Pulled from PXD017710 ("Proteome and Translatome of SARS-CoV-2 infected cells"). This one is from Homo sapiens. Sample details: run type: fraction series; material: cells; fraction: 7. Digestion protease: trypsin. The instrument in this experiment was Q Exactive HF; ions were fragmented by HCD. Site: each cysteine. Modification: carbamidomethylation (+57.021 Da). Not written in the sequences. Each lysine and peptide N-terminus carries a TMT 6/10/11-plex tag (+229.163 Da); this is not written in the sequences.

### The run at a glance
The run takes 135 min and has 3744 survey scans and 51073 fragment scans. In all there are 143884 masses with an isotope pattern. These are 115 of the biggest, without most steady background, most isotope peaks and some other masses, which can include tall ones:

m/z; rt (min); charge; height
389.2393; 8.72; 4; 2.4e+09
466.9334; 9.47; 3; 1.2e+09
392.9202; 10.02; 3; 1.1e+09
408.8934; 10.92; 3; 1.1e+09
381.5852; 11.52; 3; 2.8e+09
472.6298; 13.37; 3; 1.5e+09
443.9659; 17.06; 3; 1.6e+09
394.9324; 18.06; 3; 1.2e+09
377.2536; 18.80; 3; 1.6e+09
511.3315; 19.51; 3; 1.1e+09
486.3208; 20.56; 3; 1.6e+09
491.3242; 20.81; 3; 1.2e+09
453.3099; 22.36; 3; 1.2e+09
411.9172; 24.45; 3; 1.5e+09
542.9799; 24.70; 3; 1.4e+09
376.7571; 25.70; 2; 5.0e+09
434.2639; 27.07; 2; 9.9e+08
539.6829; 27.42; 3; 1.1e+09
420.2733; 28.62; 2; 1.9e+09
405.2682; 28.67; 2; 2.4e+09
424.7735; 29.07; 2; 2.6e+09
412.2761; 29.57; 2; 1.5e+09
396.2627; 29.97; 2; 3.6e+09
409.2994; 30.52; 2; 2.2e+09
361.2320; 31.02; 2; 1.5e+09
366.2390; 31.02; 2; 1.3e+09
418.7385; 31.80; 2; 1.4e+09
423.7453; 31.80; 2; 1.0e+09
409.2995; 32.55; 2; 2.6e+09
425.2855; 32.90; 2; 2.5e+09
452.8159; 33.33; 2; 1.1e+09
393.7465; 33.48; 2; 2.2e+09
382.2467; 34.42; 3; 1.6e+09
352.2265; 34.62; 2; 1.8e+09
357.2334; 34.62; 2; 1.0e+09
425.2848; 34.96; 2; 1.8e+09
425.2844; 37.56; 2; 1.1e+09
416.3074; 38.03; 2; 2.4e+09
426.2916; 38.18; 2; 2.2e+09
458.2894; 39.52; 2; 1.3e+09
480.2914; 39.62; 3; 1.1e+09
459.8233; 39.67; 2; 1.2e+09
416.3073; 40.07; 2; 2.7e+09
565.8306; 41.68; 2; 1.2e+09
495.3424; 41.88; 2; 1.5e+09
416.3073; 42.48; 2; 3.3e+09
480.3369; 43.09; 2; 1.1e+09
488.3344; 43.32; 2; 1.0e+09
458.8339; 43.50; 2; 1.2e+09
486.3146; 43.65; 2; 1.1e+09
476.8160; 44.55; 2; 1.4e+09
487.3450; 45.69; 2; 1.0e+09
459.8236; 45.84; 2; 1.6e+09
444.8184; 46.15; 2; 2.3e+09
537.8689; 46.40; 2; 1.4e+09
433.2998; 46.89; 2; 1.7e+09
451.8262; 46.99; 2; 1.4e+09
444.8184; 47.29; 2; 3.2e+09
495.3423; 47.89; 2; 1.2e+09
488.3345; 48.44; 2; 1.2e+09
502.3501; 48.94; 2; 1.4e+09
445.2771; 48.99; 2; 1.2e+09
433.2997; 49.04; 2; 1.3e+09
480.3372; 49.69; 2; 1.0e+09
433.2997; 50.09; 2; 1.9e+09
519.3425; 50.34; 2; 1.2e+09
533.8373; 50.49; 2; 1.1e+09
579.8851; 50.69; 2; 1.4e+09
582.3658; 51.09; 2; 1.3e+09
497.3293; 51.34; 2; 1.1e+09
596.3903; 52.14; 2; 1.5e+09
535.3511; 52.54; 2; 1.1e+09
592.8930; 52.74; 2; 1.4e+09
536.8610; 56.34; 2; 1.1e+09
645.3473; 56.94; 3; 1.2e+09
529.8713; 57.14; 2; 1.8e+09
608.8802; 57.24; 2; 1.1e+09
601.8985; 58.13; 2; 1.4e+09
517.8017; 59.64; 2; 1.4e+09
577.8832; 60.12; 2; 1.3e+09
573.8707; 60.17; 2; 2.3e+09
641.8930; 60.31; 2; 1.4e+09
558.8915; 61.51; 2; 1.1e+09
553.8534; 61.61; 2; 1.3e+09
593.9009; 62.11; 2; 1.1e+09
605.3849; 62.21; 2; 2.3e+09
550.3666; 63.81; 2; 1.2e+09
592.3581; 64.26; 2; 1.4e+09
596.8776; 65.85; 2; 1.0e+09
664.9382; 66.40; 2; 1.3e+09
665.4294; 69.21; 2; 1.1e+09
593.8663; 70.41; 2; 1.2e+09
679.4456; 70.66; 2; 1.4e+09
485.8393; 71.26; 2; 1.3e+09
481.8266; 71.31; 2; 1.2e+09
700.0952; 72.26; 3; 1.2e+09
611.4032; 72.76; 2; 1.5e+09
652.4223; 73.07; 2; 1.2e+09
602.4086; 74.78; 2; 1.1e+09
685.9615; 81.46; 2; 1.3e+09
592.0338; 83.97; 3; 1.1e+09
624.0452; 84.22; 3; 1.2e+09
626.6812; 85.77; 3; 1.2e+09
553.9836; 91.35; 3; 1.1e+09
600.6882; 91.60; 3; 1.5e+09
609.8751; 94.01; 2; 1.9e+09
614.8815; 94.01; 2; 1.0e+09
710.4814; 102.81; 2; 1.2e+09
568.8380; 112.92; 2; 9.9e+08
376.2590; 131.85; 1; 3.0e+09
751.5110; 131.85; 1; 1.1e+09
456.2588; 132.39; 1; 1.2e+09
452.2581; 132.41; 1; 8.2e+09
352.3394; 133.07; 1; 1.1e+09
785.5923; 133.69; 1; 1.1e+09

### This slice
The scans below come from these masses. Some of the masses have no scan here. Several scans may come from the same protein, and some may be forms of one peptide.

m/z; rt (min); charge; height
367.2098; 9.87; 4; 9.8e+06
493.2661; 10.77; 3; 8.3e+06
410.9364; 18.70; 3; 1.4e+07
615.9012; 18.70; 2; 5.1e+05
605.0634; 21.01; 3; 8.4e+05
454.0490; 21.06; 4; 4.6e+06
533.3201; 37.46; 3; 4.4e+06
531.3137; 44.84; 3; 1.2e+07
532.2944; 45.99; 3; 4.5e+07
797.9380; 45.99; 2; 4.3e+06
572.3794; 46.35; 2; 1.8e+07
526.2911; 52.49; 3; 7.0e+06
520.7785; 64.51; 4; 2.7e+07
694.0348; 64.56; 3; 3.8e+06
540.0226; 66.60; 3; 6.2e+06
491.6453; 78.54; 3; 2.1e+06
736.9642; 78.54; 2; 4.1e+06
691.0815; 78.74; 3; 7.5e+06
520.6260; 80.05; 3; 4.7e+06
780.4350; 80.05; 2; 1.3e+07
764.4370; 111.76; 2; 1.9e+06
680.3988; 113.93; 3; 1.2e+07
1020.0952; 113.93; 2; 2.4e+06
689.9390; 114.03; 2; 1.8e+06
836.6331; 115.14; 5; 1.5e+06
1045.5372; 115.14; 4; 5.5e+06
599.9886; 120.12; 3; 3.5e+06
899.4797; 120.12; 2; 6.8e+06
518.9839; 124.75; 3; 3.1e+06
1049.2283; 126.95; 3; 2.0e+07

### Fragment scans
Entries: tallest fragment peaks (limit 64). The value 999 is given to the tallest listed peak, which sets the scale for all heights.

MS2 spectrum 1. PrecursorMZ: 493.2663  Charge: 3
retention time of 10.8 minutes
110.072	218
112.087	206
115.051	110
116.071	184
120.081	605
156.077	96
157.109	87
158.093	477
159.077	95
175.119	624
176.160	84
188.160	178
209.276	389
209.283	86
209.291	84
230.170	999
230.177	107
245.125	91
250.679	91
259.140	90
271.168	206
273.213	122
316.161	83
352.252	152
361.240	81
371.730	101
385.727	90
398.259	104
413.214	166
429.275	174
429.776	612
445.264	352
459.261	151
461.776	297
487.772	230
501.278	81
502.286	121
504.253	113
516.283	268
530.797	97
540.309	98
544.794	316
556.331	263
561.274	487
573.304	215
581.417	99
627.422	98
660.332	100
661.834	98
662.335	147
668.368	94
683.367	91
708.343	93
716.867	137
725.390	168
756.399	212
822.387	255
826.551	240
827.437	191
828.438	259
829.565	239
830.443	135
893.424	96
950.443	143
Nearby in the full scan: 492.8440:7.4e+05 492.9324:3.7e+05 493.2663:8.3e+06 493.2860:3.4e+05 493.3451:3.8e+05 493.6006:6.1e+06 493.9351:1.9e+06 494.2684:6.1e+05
Candidates:
#1 NR[Dimethyl]GAGGFGGGGGTR | 0.85
#2 something else | 0.15
From: THO complex subunit 4 (ALYREF, Q86V81)
Ion assignments:
175.119 y1
504.253 y6
561.274 y7
708.343 y8
822.387 y10
893.424 y11
950.443 y12
385.727 b6^2
459.261 b7^2
487.772 b8^2
516.283 b9^2
544.794 b10^2
573.304 b11^2
157.109 y1-H2O
158.093 y1-NH3
259.140 y2-NH3
316.161 y3-NH3
112.087 Imm-R-NH3
120.081 Imm-F
230.170 tag ion

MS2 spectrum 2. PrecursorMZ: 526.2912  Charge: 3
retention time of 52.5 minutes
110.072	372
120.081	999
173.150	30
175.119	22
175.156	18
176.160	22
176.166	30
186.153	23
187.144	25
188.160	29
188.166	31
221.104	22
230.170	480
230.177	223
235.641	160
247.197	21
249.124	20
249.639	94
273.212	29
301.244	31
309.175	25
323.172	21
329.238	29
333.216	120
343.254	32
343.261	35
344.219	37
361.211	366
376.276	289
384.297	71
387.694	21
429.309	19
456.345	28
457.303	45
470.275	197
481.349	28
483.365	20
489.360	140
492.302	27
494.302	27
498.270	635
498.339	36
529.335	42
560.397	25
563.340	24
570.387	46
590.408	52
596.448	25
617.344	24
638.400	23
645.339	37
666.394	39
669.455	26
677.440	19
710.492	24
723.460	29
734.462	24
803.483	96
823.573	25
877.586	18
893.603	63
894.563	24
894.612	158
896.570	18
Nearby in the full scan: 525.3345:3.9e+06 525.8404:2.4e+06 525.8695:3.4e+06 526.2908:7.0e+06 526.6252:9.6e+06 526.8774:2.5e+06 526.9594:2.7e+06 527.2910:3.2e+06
Candidates:
#1 MHFES[Dehydrated]GSTLK | 0.90
From: Ubiquitin carboxyl-terminal hydrolase isozyme L3 (UCHL3, P15374)
Ion assignments:
376.276 y1
489.360 y2
590.408 y3
677.440 y4
734.462 y5
803.483 y6
361.211 b1
498.270 b2
249.639 b2^2
645.339 b3
323.172 b3^2
387.694 b4^2
333.216 a1
470.275 a2
617.344 a3
110.072 Imm-H
120.081 Imm-F
230.170 tag ion

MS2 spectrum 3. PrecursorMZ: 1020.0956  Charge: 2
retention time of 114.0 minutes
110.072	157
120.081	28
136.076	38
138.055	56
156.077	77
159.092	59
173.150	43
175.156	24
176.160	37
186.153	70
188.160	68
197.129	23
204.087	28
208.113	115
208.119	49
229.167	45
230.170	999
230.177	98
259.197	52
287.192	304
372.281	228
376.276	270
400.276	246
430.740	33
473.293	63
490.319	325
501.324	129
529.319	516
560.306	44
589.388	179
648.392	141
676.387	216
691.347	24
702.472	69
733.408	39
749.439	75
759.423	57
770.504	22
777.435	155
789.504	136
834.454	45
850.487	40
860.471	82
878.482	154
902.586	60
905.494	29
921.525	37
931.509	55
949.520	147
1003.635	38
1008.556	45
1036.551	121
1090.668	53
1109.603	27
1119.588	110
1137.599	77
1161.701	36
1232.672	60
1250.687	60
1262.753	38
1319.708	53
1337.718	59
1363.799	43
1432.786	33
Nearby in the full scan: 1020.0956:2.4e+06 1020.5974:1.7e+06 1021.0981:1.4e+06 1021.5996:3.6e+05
Candidates:
#1 GIEFTTASTLSLVNK | 0.99
From: Protein SON (SON, P18583)
Ion assignments:
376.276 y1
490.319 y2
589.388 y3
702.472 y4
789.504 y5
902.586 y6
1003.635 y7
1090.668 y8
1161.701 y9
1262.753 y10
1363.799 y11
287.192 b1
400.276 b2
529.319 b3
676.387 b4
777.435 b5
878.482 b6
949.520 b7
1036.551 b8
1137.599 b9
1250.687 b10
1337.718 b11
473.293 y2-NH3
759.423 b5-H2O
860.471 b6-H2O
931.509 b7-H2O
1119.588 b9-H2O
1232.672 b10-H2O
1319.708 b11-H2O
1432.786 b12-H2O
259.197 a1
372.281 a2
501.324 a3
648.392 a4
749.439 a5
850.487 a6
921.525 a7
1008.556 a8
1109.603 a9
120.081 Imm-F
230.170 tag ion

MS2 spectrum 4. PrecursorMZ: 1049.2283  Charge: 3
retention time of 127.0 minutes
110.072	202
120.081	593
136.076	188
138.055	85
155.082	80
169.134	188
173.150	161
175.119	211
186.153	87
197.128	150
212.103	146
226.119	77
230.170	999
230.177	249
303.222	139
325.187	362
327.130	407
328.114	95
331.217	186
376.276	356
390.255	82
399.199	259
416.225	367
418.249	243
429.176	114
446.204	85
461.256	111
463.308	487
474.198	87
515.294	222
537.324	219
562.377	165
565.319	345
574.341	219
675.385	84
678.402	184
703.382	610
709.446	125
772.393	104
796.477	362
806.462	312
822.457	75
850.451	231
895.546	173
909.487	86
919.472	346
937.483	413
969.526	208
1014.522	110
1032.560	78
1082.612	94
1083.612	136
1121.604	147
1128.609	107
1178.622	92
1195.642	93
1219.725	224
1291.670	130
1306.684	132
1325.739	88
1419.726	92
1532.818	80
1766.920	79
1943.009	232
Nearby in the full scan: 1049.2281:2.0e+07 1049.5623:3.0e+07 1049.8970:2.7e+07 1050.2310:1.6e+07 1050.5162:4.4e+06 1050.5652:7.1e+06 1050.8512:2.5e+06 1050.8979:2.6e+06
Candidates:
#1 SGSLEFSIAGQPNDFFPVQVSFVSK | 0.99
From: Coatomer subunit delta (ARCN1, P48444)
Ion assignments:
376.276 y1
463.308 y2
562.377 y3
709.446 y4
796.477 y5
895.546 y6
1219.725 y9
461.256 b3
574.341 b4
703.382 b5
850.451 b6
937.483 b7
1121.604 b9
1178.622 b10
1306.684 b11
675.385 y10-NH3^2
919.472 b7-H2O
1032.560 b8-H2O
822.457 a6
909.487 a7
325.187 int(PVQ)
327.130 int(PND)
474.198 int(PNDF)
120.081 Imm-F
230.170 tag ion

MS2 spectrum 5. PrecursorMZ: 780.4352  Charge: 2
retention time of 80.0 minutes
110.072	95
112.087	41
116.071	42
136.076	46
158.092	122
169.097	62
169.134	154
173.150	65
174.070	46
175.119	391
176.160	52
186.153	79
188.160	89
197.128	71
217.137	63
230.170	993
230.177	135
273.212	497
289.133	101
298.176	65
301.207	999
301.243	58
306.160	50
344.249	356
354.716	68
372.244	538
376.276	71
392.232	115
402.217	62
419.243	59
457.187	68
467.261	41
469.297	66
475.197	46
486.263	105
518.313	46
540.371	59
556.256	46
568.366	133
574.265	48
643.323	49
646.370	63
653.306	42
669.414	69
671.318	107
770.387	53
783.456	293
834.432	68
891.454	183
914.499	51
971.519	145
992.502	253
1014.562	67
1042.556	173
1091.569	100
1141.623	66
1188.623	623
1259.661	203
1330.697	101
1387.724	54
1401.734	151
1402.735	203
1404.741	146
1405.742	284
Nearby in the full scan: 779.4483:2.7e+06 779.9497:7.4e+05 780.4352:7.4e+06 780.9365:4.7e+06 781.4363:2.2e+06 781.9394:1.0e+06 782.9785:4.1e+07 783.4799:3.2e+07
Candidates:
#1 AAPVTGGMGAVLMR | 0.99
From: Protein SON (SON, P18583)
Ion assignments:
175.119 y1
306.160 y2
419.243 y3
518.313 y4
646.370 y6
834.432 y8
891.454 y9
992.502 y10
1091.569 y11
1188.623 y12
1259.661 y13
301.207 b1
372.244 b2
469.297 b3
568.366 b4
669.414 b5
783.456 b7
914.499 b8
971.519 b9
1042.556 b10
1141.623 b11
158.092 y1-NH3
289.133 y2-NH3
402.217 y3-NH3
273.212 a1
344.249 a2
540.371 a4
1014.562 a10
169.097 int(AP)
169.134 int(PV-CO)
197.128 int(PV)
298.176 int(PVT)
112.087 Imm-R-NH3
230.170 tag ion

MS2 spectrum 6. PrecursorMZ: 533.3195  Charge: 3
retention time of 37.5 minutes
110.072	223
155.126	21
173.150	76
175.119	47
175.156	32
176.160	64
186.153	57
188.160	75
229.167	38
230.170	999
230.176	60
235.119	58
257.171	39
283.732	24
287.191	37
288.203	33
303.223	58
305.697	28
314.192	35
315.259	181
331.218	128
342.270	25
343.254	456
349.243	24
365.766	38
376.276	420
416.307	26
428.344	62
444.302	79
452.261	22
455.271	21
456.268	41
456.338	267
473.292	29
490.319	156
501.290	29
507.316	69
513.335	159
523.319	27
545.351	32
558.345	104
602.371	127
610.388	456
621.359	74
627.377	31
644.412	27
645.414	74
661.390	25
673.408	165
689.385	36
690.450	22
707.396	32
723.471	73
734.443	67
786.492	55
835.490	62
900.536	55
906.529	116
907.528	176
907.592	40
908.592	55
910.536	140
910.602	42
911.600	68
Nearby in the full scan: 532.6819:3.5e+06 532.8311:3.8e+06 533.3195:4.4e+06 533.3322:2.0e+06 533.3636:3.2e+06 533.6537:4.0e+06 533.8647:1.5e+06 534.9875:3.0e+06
Candidates:
#1 TLTGALNAHNK | 0.99
From: WD repeat-containing protein 11 (WDR11, Q9BZH6)
Ion assignments:
376.276 y1
490.319 y2
627.377 y3
314.192 y3^2
331.218 b1
444.302 b2
545.351 b3
602.371 b4
673.408 b5
786.492 b6
900.536 b7
473.292 y2-NH3
303.223 a1
416.307 a2
645.414 a5
110.072 Imm-H
230.170 tag ion

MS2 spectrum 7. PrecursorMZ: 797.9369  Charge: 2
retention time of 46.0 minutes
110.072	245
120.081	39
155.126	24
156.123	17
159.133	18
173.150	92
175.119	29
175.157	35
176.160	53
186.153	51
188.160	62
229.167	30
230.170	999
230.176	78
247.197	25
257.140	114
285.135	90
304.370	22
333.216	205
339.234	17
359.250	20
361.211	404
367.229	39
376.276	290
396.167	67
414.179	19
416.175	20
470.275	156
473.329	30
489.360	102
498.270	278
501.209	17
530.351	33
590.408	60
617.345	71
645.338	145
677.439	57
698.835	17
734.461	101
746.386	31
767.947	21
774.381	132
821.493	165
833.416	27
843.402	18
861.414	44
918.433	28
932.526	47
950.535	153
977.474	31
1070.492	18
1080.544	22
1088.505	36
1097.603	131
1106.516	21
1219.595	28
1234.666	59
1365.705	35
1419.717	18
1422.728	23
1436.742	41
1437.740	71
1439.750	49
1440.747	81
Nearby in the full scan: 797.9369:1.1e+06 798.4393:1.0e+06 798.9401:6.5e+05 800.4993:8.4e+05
Against scan 2, this peptide measures about 18.01 Da heavier. Recurring here: scan 2's b1, b2, b3, y1, y2, y3, y4 and y5. Moved by the same mass: that scan's y6 to 821.493.
Candidates:
#1 MHFESGSTLK | 0.99
From: Ubiquitin carboxyl-terminal hydrolase isozyme L3 (UCHL3, P15374)
Ion assignments:
376.276 y1
489.360 y2
590.408 y3
677.439 y4
734.461 y5
821.493 y6
950.535 y7
1097.603 y8
1234.666 y9
361.211 b1
498.270 b2
645.338 b3
774.381 b4
861.414 b5
918.433 b6
1106.516 b8
1219.595 b9
359.250 y1-NH3
932.526 y7-H2O
843.402 b5-H2O
1088.505 b8-H2O
333.216 a1
470.275 a2
617.345 a3
746.386 a4
833.416 a5
257.140 int(HF-CO)
285.135 int(HF)
396.167 int(HFE-H2O)
414.179 int(HFE)
501.209 int(HFES)
110.072 Imm-H
120.081 Imm-F
230.170 tag ion

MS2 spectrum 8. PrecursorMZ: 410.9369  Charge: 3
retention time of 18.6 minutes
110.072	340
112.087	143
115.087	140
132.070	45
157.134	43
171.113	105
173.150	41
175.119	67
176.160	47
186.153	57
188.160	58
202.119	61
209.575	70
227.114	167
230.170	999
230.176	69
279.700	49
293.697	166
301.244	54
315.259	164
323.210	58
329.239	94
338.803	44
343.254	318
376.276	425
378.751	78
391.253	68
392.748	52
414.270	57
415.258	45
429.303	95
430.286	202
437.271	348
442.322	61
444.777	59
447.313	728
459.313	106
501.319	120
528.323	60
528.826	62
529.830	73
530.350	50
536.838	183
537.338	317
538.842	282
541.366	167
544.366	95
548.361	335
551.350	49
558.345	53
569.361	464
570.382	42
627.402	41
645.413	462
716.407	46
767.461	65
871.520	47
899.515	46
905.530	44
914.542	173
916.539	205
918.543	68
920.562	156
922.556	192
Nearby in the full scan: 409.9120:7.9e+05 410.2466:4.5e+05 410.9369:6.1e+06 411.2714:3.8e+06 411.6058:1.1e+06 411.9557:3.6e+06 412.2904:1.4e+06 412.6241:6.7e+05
Candidates:
#1 ISRPTAK | 0.99
From: Remodeling and spacing factor 1 (RSF1, Q96T23)
Ion assignments:
376.276 y1
447.313 y2
548.361 y3
645.413 y4
323.210 y4^2
444.777 y6^2
343.254 b1
430.286 b2
293.697 b3^2
392.748 b5^2
429.303 y2-H2O
530.350 y3-H2O
627.402 y4-H2O
871.520 y6-NH3
569.361 b3-NH3
767.461 b5-NH3
315.259 a1
112.087 Imm-R-NH3
230.170 tag ion

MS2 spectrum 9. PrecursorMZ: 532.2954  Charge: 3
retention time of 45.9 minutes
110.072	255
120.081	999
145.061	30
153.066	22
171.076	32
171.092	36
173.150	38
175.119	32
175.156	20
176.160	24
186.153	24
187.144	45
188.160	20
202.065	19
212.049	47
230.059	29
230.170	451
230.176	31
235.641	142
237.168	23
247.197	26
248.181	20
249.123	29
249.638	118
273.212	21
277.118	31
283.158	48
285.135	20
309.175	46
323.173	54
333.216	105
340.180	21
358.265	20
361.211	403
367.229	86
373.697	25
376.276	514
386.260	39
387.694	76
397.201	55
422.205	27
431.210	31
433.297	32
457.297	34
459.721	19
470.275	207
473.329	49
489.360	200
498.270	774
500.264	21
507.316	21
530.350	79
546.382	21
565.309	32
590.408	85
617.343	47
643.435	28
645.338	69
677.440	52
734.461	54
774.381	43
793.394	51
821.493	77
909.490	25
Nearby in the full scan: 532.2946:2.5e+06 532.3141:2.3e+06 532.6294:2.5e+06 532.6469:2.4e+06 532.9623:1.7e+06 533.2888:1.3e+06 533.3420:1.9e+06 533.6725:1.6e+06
Same neutral mass as scan 7, in a different charge state and at about the same time. The peaks in common include scan 7's b3, b4, y1, y2, y3, y4, y5 and y6.
Candidates:
#1 MHFESGSTLK | 0.99
From: Ubiquitin carboxyl-terminal hydrolase isozyme L3 (UCHL3, P15374)
Ion assignments:
376.276 y1
489.360 y2
590.408 y3
677.440 y4
734.461 y5
821.493 y6
361.211 b1
498.270 b2
249.638 b2^2
645.338 b3
323.173 b3^2
774.381 b4
387.694 b4^2
431.210 b5^2
459.721 b6^2
358.265 y1-H2O
422.205 b5-H2O^2
333.216 a1
470.275 a2
617.343 a3
145.061 int(SG)
249.123 int(FE-CO)
277.118 int(FE)
285.135 int(HF)
110.072 Imm-H
120.081 Imm-F
230.170 tag ion

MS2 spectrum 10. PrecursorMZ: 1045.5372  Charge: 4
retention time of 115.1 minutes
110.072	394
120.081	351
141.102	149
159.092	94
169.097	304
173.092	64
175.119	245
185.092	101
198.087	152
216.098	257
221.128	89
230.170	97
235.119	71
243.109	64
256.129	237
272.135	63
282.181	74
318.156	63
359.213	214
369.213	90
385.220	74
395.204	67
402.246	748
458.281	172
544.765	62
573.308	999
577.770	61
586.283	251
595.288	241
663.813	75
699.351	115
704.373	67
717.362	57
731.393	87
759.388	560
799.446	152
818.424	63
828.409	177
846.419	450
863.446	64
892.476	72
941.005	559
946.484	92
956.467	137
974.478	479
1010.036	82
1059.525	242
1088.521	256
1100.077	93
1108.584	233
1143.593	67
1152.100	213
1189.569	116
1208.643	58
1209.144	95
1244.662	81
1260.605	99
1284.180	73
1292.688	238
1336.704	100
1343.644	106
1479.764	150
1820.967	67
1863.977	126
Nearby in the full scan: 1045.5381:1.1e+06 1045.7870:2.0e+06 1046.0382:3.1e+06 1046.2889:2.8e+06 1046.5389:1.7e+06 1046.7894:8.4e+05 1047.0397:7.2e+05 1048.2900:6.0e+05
Candidates:
#1 EVDWSQNTATFSPAISPTHPGEGLVLRPLCTADLNR | 0.99
From: Glucosamine 6-phosphate N-acetyltransferase (GNPNAT1, Q96EK6)
Ion assignments:
175.119 y1
402.246 y3
1059.525 y9
799.446 y14^2
892.476 y16^2
941.005 y17^2
1108.584 y20^2
1152.100 y21^2
1208.643 y22^2
1292.688 y24^2
359.213 b1
458.281 b2
573.308 b3
759.388 b4
846.419 b5
974.478 b6
1088.521 b7
1189.569 b8
1260.605 b9
272.135 y2-NH3
385.220 y3-NH3
1863.977 y17-NH3
1100.077 y20-NH3^2
1143.593 y21-NH3^2
1284.180 y24-NH3^2
828.409 b5-H2O
956.467 b6-H2O
1343.644 b10-H2O
731.393 a4
818.424 a5
946.484 a6
141.102 int(PA-CO)
169.097 int(PA)
173.092 int(TA)
185.092 int(SP)
198.087 int(SQ-H2O)
216.098 int(SQ)
235.119 int(HP)
243.109 int(QN)
256.129 int(SPA)
282.181 int(PAI)
369.213 int(SPAI)
110.072 Imm-H
120.081 Imm-F
159.092 Imm-W
230.170 tag ion
1209.144 y22^2 M+1

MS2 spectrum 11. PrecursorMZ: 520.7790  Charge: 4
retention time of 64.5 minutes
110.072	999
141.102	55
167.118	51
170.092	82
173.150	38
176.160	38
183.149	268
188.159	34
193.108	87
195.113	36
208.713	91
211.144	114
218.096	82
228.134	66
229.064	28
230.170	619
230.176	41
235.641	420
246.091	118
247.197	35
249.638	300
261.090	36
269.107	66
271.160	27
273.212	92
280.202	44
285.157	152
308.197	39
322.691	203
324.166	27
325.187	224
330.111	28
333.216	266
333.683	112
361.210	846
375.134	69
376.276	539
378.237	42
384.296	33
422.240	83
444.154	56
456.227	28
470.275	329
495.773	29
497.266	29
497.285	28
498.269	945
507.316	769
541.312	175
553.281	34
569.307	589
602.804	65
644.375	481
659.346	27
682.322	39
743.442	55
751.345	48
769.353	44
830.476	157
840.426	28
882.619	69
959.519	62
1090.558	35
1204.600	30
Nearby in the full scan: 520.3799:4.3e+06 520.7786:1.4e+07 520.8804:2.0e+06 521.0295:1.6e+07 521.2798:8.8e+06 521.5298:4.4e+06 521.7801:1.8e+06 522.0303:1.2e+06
Candidates:
#1 MHAPPINMESVHMK | 0.99
From: Coatomer subunit delta (ARCN1, P48444)
Ion assignments:
376.276 y1
507.316 y2
644.375 y3
322.691 y3^2
743.442 y4
830.476 y5
959.519 y6
1090.558 y7
1204.600 y8
602.804 y8^2
659.346 y9^2
361.210 b1
498.269 b2
249.638 b2^2
569.307 b3
285.157 b3^2
333.683 b4^2
495.773 b7^2
333.216 a1
470.275 a2
541.312 a3
167.118 int(PP-CO)
183.149 int(PI-CO)
195.113 int(PP)
211.144 int(PI)
218.096 int(NM-CO)
228.134 int(IN)
246.091 int(NM)
261.090 int(ME)
269.107 int(HM)
308.197 int(PPI)
324.166 int(SVH)
325.187 int(PIN)
375.134 int(NME)
422.240 int(PPIN)
456.227 int(PINM)
553.281 int(PPINM)
682.322 int(PPINME)
110.072 Imm-H
230.170 tag ion

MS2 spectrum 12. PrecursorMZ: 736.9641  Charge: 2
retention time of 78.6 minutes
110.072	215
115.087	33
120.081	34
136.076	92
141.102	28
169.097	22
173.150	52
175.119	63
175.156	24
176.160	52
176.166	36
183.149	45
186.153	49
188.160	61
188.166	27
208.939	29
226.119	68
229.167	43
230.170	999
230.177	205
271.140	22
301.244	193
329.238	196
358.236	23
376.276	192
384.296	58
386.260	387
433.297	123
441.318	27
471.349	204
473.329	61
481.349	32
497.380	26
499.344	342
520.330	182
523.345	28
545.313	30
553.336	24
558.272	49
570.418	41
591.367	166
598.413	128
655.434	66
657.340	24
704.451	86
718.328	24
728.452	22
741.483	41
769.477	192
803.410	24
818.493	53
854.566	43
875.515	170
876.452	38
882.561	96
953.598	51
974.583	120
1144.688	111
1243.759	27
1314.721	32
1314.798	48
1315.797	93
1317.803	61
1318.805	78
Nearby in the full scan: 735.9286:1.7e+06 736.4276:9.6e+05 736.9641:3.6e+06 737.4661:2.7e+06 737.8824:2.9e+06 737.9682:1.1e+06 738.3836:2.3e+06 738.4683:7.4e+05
Candidates:
#1 VGIVGNLASGK | 0.99
From: Arf-GAP with GTPase, ANK repeat and PH domain-containing protein 1 (AGAP1, Q9UPQ3)
Ion assignments:
376.276 y1
433.297 y2
520.330 y3
591.367 y4
704.451 y5
818.493 y6
875.515 y7
974.583 y8
1144.688 y10
329.238 b1
386.260 b2
499.344 b3
598.413 b4
655.434 b5
769.477 b6
882.561 b7
953.598 b8
301.244 a1
471.349 a3
570.418 a4
741.483 a6
854.566 a7
728.452 parent-NH3^2
271.140 int(VGN)
230.170 tag ion

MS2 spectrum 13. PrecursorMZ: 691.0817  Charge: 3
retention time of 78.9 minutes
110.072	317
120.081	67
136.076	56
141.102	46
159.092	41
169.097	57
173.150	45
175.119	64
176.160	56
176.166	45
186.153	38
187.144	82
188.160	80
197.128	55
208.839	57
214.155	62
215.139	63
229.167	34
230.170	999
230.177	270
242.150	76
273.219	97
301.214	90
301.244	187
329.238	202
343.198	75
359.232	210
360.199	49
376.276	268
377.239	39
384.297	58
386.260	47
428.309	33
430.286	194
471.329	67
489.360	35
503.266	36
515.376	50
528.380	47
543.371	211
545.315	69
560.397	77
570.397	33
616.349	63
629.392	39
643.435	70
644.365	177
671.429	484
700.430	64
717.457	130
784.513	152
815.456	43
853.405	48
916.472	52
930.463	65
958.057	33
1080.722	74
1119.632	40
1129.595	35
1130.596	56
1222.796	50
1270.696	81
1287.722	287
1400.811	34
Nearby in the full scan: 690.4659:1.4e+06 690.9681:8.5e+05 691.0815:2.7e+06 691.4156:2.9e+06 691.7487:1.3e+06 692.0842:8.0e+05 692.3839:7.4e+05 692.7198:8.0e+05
Candidates:
#1 VTLQIPASSLDANRK | 0.99
From: Kinesin-like protein KIF13B (KIF13B, Q9NQT8)
Ion assignments:
376.276 y1
717.457 y4
359.232 y4^2
1119.632 y8
1287.722 y10
644.365 y10^2
1400.811 y11
329.238 b1
430.286 b2
543.371 b3
671.429 b4
784.513 b5
629.392 y3-NH3
700.430 y4-NH3
815.456 y5-NH3
1270.696 y10-NH3
301.244 a1
515.376 a3
643.435 a4
141.102 int(PA-CO)
169.097 int(PA)
187.144 int(TL-CO)
197.128 int(TL-H2O)
214.155 int(LQ-CO)
215.139 int(TL)
242.150 int(LQ)
343.198 int(TLQ)
230.170 tag ion

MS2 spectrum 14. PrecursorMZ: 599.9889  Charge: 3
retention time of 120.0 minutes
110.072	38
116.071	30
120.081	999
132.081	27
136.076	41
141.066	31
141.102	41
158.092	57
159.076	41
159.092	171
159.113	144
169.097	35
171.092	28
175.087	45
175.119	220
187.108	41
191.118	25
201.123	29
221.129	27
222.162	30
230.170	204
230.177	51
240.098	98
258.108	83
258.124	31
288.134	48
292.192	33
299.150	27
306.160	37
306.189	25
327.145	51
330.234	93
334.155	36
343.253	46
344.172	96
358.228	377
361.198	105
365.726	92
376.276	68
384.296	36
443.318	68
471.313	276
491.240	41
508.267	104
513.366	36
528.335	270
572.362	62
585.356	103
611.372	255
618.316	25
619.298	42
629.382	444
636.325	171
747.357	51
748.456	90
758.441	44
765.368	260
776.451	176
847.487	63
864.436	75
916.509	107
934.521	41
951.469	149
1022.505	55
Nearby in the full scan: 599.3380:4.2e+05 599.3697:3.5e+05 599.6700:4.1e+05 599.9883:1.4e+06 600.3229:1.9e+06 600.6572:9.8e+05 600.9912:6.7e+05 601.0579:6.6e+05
Candidates:
#1 QIGTFASVEQFWR | 0.99
From: Eukaryotic translation initiation factor 4E type 2 (EIF4E2, O60573)
Ion assignments:
175.119 y1
361.198 y2
508.267 y3
636.325 y4
765.368 y5
864.436 y6
951.469 y7
1022.505 y8
358.228 b1
471.313 b2
528.335 b3
629.382 b4
776.451 b5
847.487 b6
934.521 b7
158.092 y1-NH3
344.172 y2-NH3
491.240 y3-NH3
618.316 y4-H2O
619.298 y4-NH3
747.357 y5-H2O
611.372 b4-H2O
758.441 b5-H2O
916.509 b7-H2O
330.234 a1
443.318 a2
748.456 a5
141.066 int(GT-H2O)
159.076 int(GT)
159.113 int(SV-CO)
169.097 int(SV-H2O)
187.108 int(SV)
240.098 int(EQ-H2O)
258.108 int(EQ)
306.160 int(FW-CO)
334.155 int(FW)
120.081 Imm-F
159.092 Imm-W
230.170 tag ion

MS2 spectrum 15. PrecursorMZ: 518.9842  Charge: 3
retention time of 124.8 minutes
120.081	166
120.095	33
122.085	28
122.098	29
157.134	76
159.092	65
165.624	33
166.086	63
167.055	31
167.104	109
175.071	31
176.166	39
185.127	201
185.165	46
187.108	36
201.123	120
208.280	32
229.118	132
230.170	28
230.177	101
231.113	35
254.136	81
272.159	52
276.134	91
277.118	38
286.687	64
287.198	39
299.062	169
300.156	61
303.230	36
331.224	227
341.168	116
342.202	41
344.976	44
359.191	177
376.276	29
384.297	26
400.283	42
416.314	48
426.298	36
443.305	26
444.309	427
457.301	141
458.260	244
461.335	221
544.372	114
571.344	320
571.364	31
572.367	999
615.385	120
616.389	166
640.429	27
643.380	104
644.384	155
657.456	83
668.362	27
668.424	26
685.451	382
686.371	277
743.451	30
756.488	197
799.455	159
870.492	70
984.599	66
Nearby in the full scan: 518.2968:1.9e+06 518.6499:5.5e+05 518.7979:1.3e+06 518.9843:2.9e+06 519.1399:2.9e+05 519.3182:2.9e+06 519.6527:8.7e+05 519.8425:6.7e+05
Candidates: no confident match

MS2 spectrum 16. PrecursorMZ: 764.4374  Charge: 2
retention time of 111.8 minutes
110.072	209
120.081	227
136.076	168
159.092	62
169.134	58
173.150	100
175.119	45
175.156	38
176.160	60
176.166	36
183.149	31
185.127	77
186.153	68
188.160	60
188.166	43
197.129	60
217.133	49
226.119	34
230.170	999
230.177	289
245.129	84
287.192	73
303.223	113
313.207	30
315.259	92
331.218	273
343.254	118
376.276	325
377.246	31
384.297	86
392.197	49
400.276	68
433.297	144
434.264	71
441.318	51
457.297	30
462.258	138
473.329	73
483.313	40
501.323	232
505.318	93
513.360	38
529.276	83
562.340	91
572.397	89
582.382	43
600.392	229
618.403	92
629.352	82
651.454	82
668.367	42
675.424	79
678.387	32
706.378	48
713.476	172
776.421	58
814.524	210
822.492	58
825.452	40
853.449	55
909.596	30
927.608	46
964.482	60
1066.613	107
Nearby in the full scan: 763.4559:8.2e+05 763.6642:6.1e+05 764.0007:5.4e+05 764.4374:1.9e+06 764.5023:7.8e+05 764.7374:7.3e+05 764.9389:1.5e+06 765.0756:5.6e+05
Candidates:
#1 TMPFFLEGK | 0.99
From: Tudor domain-containing protein 7 (TDRD7, Q8NHU6)
Ion assignments:
376.276 y1
433.297 y2
562.340 y3
675.424 y4
822.492 y5
1066.613 y7
331.218 b1
462.258 b2
706.378 b4
853.449 b5
303.223 a1
434.264 a2
678.387 a4
825.452 a5
392.197 int(PFF)
120.081 Imm-F
230.170 tag ion

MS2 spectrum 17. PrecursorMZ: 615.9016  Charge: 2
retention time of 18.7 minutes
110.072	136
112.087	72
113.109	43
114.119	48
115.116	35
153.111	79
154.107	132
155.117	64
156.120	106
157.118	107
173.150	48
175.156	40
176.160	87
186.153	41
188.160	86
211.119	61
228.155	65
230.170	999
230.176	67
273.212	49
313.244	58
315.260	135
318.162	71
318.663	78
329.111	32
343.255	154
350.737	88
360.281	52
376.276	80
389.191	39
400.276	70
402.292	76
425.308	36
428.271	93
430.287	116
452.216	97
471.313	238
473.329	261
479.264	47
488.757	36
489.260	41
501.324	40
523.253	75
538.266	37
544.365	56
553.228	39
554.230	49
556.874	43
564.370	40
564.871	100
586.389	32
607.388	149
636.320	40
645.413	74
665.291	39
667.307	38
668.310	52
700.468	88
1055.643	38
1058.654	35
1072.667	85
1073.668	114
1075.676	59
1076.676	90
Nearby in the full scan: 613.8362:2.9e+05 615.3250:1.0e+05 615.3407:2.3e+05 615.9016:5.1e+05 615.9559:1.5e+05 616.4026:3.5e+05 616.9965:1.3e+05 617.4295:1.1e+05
Same neutral mass as scan 8, in a different charge state and at about the same time. Recurring here: scan 8's b1, b2, y1 and y4.
Candidates:
#1 ISRPTAK | 0.75
#2 something else | 0.25
From: Remodeling and spacing factor 1 (RSF1, Q96T23), if the peptide is right
Ion assignments:
376.276 y1
645.413 y4
343.255 b1
430.287 b2
586.389 b3
315.260 a1
402.292 a2
607.388 parent-NH3^2
112.087 Imm-R-NH3
230.170 tag ion

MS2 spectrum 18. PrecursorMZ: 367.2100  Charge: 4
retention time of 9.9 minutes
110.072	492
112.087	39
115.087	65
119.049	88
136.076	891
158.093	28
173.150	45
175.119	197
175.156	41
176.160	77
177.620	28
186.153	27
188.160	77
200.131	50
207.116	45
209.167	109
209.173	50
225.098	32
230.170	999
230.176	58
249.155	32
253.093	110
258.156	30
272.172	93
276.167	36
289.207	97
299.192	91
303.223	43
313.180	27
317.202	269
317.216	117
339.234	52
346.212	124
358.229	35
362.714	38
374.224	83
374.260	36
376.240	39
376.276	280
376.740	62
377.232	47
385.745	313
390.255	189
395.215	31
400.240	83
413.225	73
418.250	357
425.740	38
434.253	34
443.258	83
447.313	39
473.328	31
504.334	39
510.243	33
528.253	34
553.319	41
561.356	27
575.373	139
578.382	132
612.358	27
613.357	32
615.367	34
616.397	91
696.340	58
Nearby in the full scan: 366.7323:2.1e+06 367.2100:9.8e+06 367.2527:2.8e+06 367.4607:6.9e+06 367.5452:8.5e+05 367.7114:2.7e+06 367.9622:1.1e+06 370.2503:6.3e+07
Candidates:
#1 STYDHTRK | 0.99
From: WD repeat-containing protein 11 (WDR11, Q9BZH6)
Ion assignments:
376.276 y1
317.216 y3^2
385.745 y4^2
443.258 y5^2
317.202 b1
418.250 b2
696.340 b4
616.397 y3-NH3
376.740 y4-H2O^2
377.232 y4-NH3^2
434.253 y5-H2O^2
400.240 b2-H2O
289.207 a1
390.255 a2
553.319 a3
225.098 int(DH-CO)
253.093 int(DH)
258.156 int(TR)
395.215 int(HTR)
510.243 int(DHTR)
110.072 Imm-H
112.087 Imm-R-NH3
136.076 Imm-Y
230.170 tag ion

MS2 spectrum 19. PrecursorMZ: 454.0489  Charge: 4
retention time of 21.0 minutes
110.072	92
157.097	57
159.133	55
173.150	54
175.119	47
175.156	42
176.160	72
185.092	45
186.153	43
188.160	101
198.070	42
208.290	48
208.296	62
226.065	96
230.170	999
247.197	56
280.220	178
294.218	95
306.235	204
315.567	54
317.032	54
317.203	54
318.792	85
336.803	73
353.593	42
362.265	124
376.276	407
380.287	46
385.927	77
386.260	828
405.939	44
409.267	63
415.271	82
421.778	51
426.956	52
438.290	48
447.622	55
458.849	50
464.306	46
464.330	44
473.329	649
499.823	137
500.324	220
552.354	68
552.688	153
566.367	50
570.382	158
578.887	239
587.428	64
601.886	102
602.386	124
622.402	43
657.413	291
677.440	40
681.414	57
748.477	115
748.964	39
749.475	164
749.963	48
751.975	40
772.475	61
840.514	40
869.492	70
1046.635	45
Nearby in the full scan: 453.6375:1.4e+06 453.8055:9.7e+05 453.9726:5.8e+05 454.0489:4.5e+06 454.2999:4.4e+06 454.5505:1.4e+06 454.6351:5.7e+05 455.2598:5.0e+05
Candidates:
#1 KKPDSPPK | 0.99
From: Remodeling and spacing factor 1 (RSF1, Q96T23)
Ion assignments:
376.276 y1
473.329 y2
570.382 y3
657.413 y4
869.492 y6
587.428 b1
294.218 b1^2
315.567 b2^3
578.887 b4^2
386.260 b4^3
622.402 b5^2
415.271 b5^3
447.622 b6^3
464.330 b2-NH3^2
230.170 tag ion

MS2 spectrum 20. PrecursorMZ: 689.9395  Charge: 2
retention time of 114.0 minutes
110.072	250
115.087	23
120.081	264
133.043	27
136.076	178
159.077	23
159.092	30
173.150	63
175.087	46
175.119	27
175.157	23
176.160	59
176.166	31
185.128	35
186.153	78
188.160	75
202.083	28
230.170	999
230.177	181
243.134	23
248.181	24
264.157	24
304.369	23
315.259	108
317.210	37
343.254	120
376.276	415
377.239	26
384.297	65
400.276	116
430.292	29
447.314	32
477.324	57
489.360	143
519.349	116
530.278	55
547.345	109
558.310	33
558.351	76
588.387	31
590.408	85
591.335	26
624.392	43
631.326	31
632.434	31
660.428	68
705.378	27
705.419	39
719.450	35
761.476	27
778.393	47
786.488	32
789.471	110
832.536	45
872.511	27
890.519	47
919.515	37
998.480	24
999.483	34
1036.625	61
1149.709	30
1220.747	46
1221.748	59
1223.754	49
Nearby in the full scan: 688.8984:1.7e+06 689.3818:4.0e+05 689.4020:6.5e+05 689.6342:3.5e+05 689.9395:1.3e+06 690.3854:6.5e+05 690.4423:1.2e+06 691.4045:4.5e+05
Candidates:
#1 IGFLETLK | 0.99
From: Palmitoyltransferase ZDHHC9 (ZDHHC9, Q9Y397)
Ion assignments:
376.276 y1
489.360 y2
590.408 y3
719.450 y4
832.536 y5
1036.625 y7
343.254 b1
400.276 b2
547.345 b3
660.428 b4
789.471 b5
890.519 b6
872.511 b6-H2O
315.259 a1
519.349 a3
632.434 a4
761.476 a5
120.081 Imm-F
230.170 tag ion

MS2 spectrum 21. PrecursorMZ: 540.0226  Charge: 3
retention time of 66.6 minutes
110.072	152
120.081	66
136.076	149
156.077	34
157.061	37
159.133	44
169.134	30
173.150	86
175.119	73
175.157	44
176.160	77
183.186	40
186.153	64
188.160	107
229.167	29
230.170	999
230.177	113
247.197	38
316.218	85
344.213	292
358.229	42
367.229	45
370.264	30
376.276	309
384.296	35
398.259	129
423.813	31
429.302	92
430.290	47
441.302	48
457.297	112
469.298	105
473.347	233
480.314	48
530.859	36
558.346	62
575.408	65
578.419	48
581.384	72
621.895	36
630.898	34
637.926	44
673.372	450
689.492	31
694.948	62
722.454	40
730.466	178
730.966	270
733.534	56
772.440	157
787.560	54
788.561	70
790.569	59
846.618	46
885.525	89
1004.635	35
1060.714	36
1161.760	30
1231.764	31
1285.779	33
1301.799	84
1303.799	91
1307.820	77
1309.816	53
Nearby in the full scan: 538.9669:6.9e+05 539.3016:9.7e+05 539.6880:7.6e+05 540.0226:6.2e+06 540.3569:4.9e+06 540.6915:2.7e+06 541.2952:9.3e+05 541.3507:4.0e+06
Candidates:
#1 NLTDVIKK | 0.99
From: Tudor domain-containing protein 7 (TDRD7, Q8NHU6)
Ion assignments:
376.276 y1
733.534 y2
846.618 y3
423.813 y3^2
473.347 y4^2
1060.714 y5
530.859 y5^2
1161.760 y6
581.384 y6^2
637.926 y7^2
344.213 b1
457.297 b2
558.346 b3
673.372 b4
772.440 b5
885.525 b6
621.895 b7^2
316.218 a1
429.302 a2
230.170 tag ion

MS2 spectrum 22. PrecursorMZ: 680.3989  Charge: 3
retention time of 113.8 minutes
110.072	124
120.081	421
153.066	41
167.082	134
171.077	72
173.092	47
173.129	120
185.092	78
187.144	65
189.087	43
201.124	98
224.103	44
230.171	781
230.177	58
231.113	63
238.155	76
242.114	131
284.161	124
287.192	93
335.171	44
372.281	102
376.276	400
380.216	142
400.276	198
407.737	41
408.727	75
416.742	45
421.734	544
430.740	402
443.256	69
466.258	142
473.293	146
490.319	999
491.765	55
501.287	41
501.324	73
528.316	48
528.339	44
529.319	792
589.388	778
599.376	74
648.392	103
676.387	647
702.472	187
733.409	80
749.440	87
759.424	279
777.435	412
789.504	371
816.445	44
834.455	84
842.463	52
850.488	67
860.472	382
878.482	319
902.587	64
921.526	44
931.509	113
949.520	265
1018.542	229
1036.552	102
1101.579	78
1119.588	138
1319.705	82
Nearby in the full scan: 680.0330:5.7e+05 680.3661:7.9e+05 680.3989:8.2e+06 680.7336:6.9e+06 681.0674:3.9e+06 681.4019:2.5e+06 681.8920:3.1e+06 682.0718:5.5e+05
Same neutral mass as scan 3, in a different charge state and at about the same time. Recurring here: that scan's b7, b8, y1, y2, y3, y4, y5 and y6.
Candidates:
#1 GIEFTTASTLSLVNK | 0.99
From: Protein SON (SON, P18583)
Ion assignments:
376.276 y1
490.319 y2
589.388 y3
702.472 y4
789.504 y5
902.587 y6
287.192 b1
400.276 b2
529.319 b3
676.387 b4
777.435 b5
878.482 b6
949.520 b7
1036.552 b8
473.293 y2-NH3
759.424 b5-H2O
860.472 b6-H2O
931.509 b7-H2O
1018.542 b8-H2O
1119.588 b9-H2O
1319.705 b11-H2O
372.281 a2
501.324 a3
648.392 a4
749.440 a5
850.488 a6
921.526 a7
171.077 int(ST-H2O)
173.092 int(TA)
173.129 int(LS-CO)
189.087 int(ST)
201.124 int(LS)
120.081 Imm-F
230.171 tag ion

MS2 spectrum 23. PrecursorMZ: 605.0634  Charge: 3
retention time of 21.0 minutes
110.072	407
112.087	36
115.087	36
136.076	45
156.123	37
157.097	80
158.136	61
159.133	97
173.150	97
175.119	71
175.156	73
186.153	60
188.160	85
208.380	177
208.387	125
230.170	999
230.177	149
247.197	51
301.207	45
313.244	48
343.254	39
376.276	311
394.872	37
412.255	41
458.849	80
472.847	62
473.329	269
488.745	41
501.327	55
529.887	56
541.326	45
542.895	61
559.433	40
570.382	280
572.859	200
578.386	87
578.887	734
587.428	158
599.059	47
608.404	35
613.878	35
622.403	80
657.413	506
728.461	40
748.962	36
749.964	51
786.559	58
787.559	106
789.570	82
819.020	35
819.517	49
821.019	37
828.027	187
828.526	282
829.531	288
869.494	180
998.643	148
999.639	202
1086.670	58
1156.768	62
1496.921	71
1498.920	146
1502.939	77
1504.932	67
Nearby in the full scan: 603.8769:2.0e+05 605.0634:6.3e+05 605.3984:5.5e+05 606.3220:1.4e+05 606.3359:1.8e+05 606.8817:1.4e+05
The same neutral mass as scan 19, at another charge and at about the same time. Recurring here: that scan's b1, b4^2, b5^2, y1, y2, y3, y4 and y6.
Candidates:
#1 KKPDSPPK | 0.99
From: Remodeling and spacing factor 1 (RSF1, Q96T23)
Ion assignments:
376.276 y1
473.329 y2
570.382 y3
657.413 y4
869.494 y6
613.878 y7^2
587.428 b1
472.847 b2^2
1156.768 b4
578.887 b4^2
622.403 b5^2
559.433 a1
599.059 parent-H2O^3
230.170 tag ion

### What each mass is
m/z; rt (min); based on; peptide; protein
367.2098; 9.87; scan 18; STYDHTRK; WDR11
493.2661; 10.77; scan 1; NR[Dimethyl]GAGGFGGGGGTR; ALYREF
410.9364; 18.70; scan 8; ISRPTAK; RSF1
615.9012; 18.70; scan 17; ISRPTAK (uncertain); RSF1, if the peptide is right
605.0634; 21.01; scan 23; KKPDSPPK; RSF1
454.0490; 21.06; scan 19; KKPDSPPK; RSF1
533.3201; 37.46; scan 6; TLTGALNAHNK; WDR11
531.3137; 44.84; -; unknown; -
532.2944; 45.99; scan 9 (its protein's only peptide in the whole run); MHFESGSTLK; UCHL3 (rests on one peptide)
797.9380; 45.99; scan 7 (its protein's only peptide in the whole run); MHFESGSTLK; UCHL3 (rests on one peptide)
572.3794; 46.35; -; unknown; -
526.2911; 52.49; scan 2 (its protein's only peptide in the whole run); MHFES[Dehydrated]GSTLK; UCHL3 (rests on one peptide)
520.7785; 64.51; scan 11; MHAPPINMESVHMK; ARCN1
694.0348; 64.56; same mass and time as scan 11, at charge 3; MHAPPINMESVHMK; ARCN1
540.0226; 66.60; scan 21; NLTDVIKK; TDRD7
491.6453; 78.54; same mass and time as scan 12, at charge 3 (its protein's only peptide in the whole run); VGIVGNLASGK; AGAP1 (rests on one peptide)
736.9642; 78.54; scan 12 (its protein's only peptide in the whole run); VGIVGNLASGK; AGAP1 (rests on one peptide)
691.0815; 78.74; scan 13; VTLQIPASSLDANRK; KIF13B
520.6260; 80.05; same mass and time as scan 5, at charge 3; AAPVTGGMGAVLMR; SON
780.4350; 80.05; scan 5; AAPVTGGMGAVLMR; SON
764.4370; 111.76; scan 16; TMPFFLEGK; TDRD7
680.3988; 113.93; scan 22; GIEFTTASTLSLVNK; SON
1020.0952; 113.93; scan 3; GIEFTTASTLSLVNK; SON
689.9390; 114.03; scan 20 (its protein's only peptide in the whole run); IGFLETLK; ZDHHC9 (rests on one peptide)
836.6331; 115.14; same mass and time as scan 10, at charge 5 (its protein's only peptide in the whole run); EVDWSQNTATFSPAISPTHPGEGLVLRPLCTADLNR; GNPNAT1 (rests on one peptide)
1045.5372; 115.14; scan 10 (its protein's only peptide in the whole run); EVDWSQNTATFSPAISPTHPGEGLVLRPLCTADLNR; GNPNAT1 (rests on one peptide)
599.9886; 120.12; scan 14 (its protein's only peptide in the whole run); QIGTFASVEQFWR; EIF4E2 (rests on one peptide)
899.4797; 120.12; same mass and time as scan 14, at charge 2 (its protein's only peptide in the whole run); QIGTFASVEQFWR; EIF4E2 (rests on one peptide)
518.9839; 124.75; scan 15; unknown; -
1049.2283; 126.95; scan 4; SGSLEFSIAGQPNDFFPVQVSFVSK; ARCN1

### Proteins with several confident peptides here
- Scans 3, 5 and 22: 2 peptides of Protein SON (SON, P18583). These scans cover residues 1611-1625 and 2301-2314 of its 2426 residues.
- Scans 4 and 11: 2 peptides of Coatomer subunit delta (ARCN1, P48444). These scans cover residues 264-277 and 451-475 of its 511 residues.
- Scans 6 and 18: 2 peptides of WD repeat-containing protein 11 (WDR11, Q9BZH6). These scans cover residues 14-24 and 992-999 of its 1224 residues.
- Scans 8, 19 and 23: 2 peptides of Remodeling and spacing factor 1 (RSF1, Q96T23). These scans cover residues 744-751 and 781-787 of its 1441 residues. Scan 17 may belong here too.
- Scans 16 and 21: 2 peptides of Tudor domain-containing protein 7 (TDRD7, Q8NHU6). These scans cover residues 110-118 and 880-887 of its 1098 residues.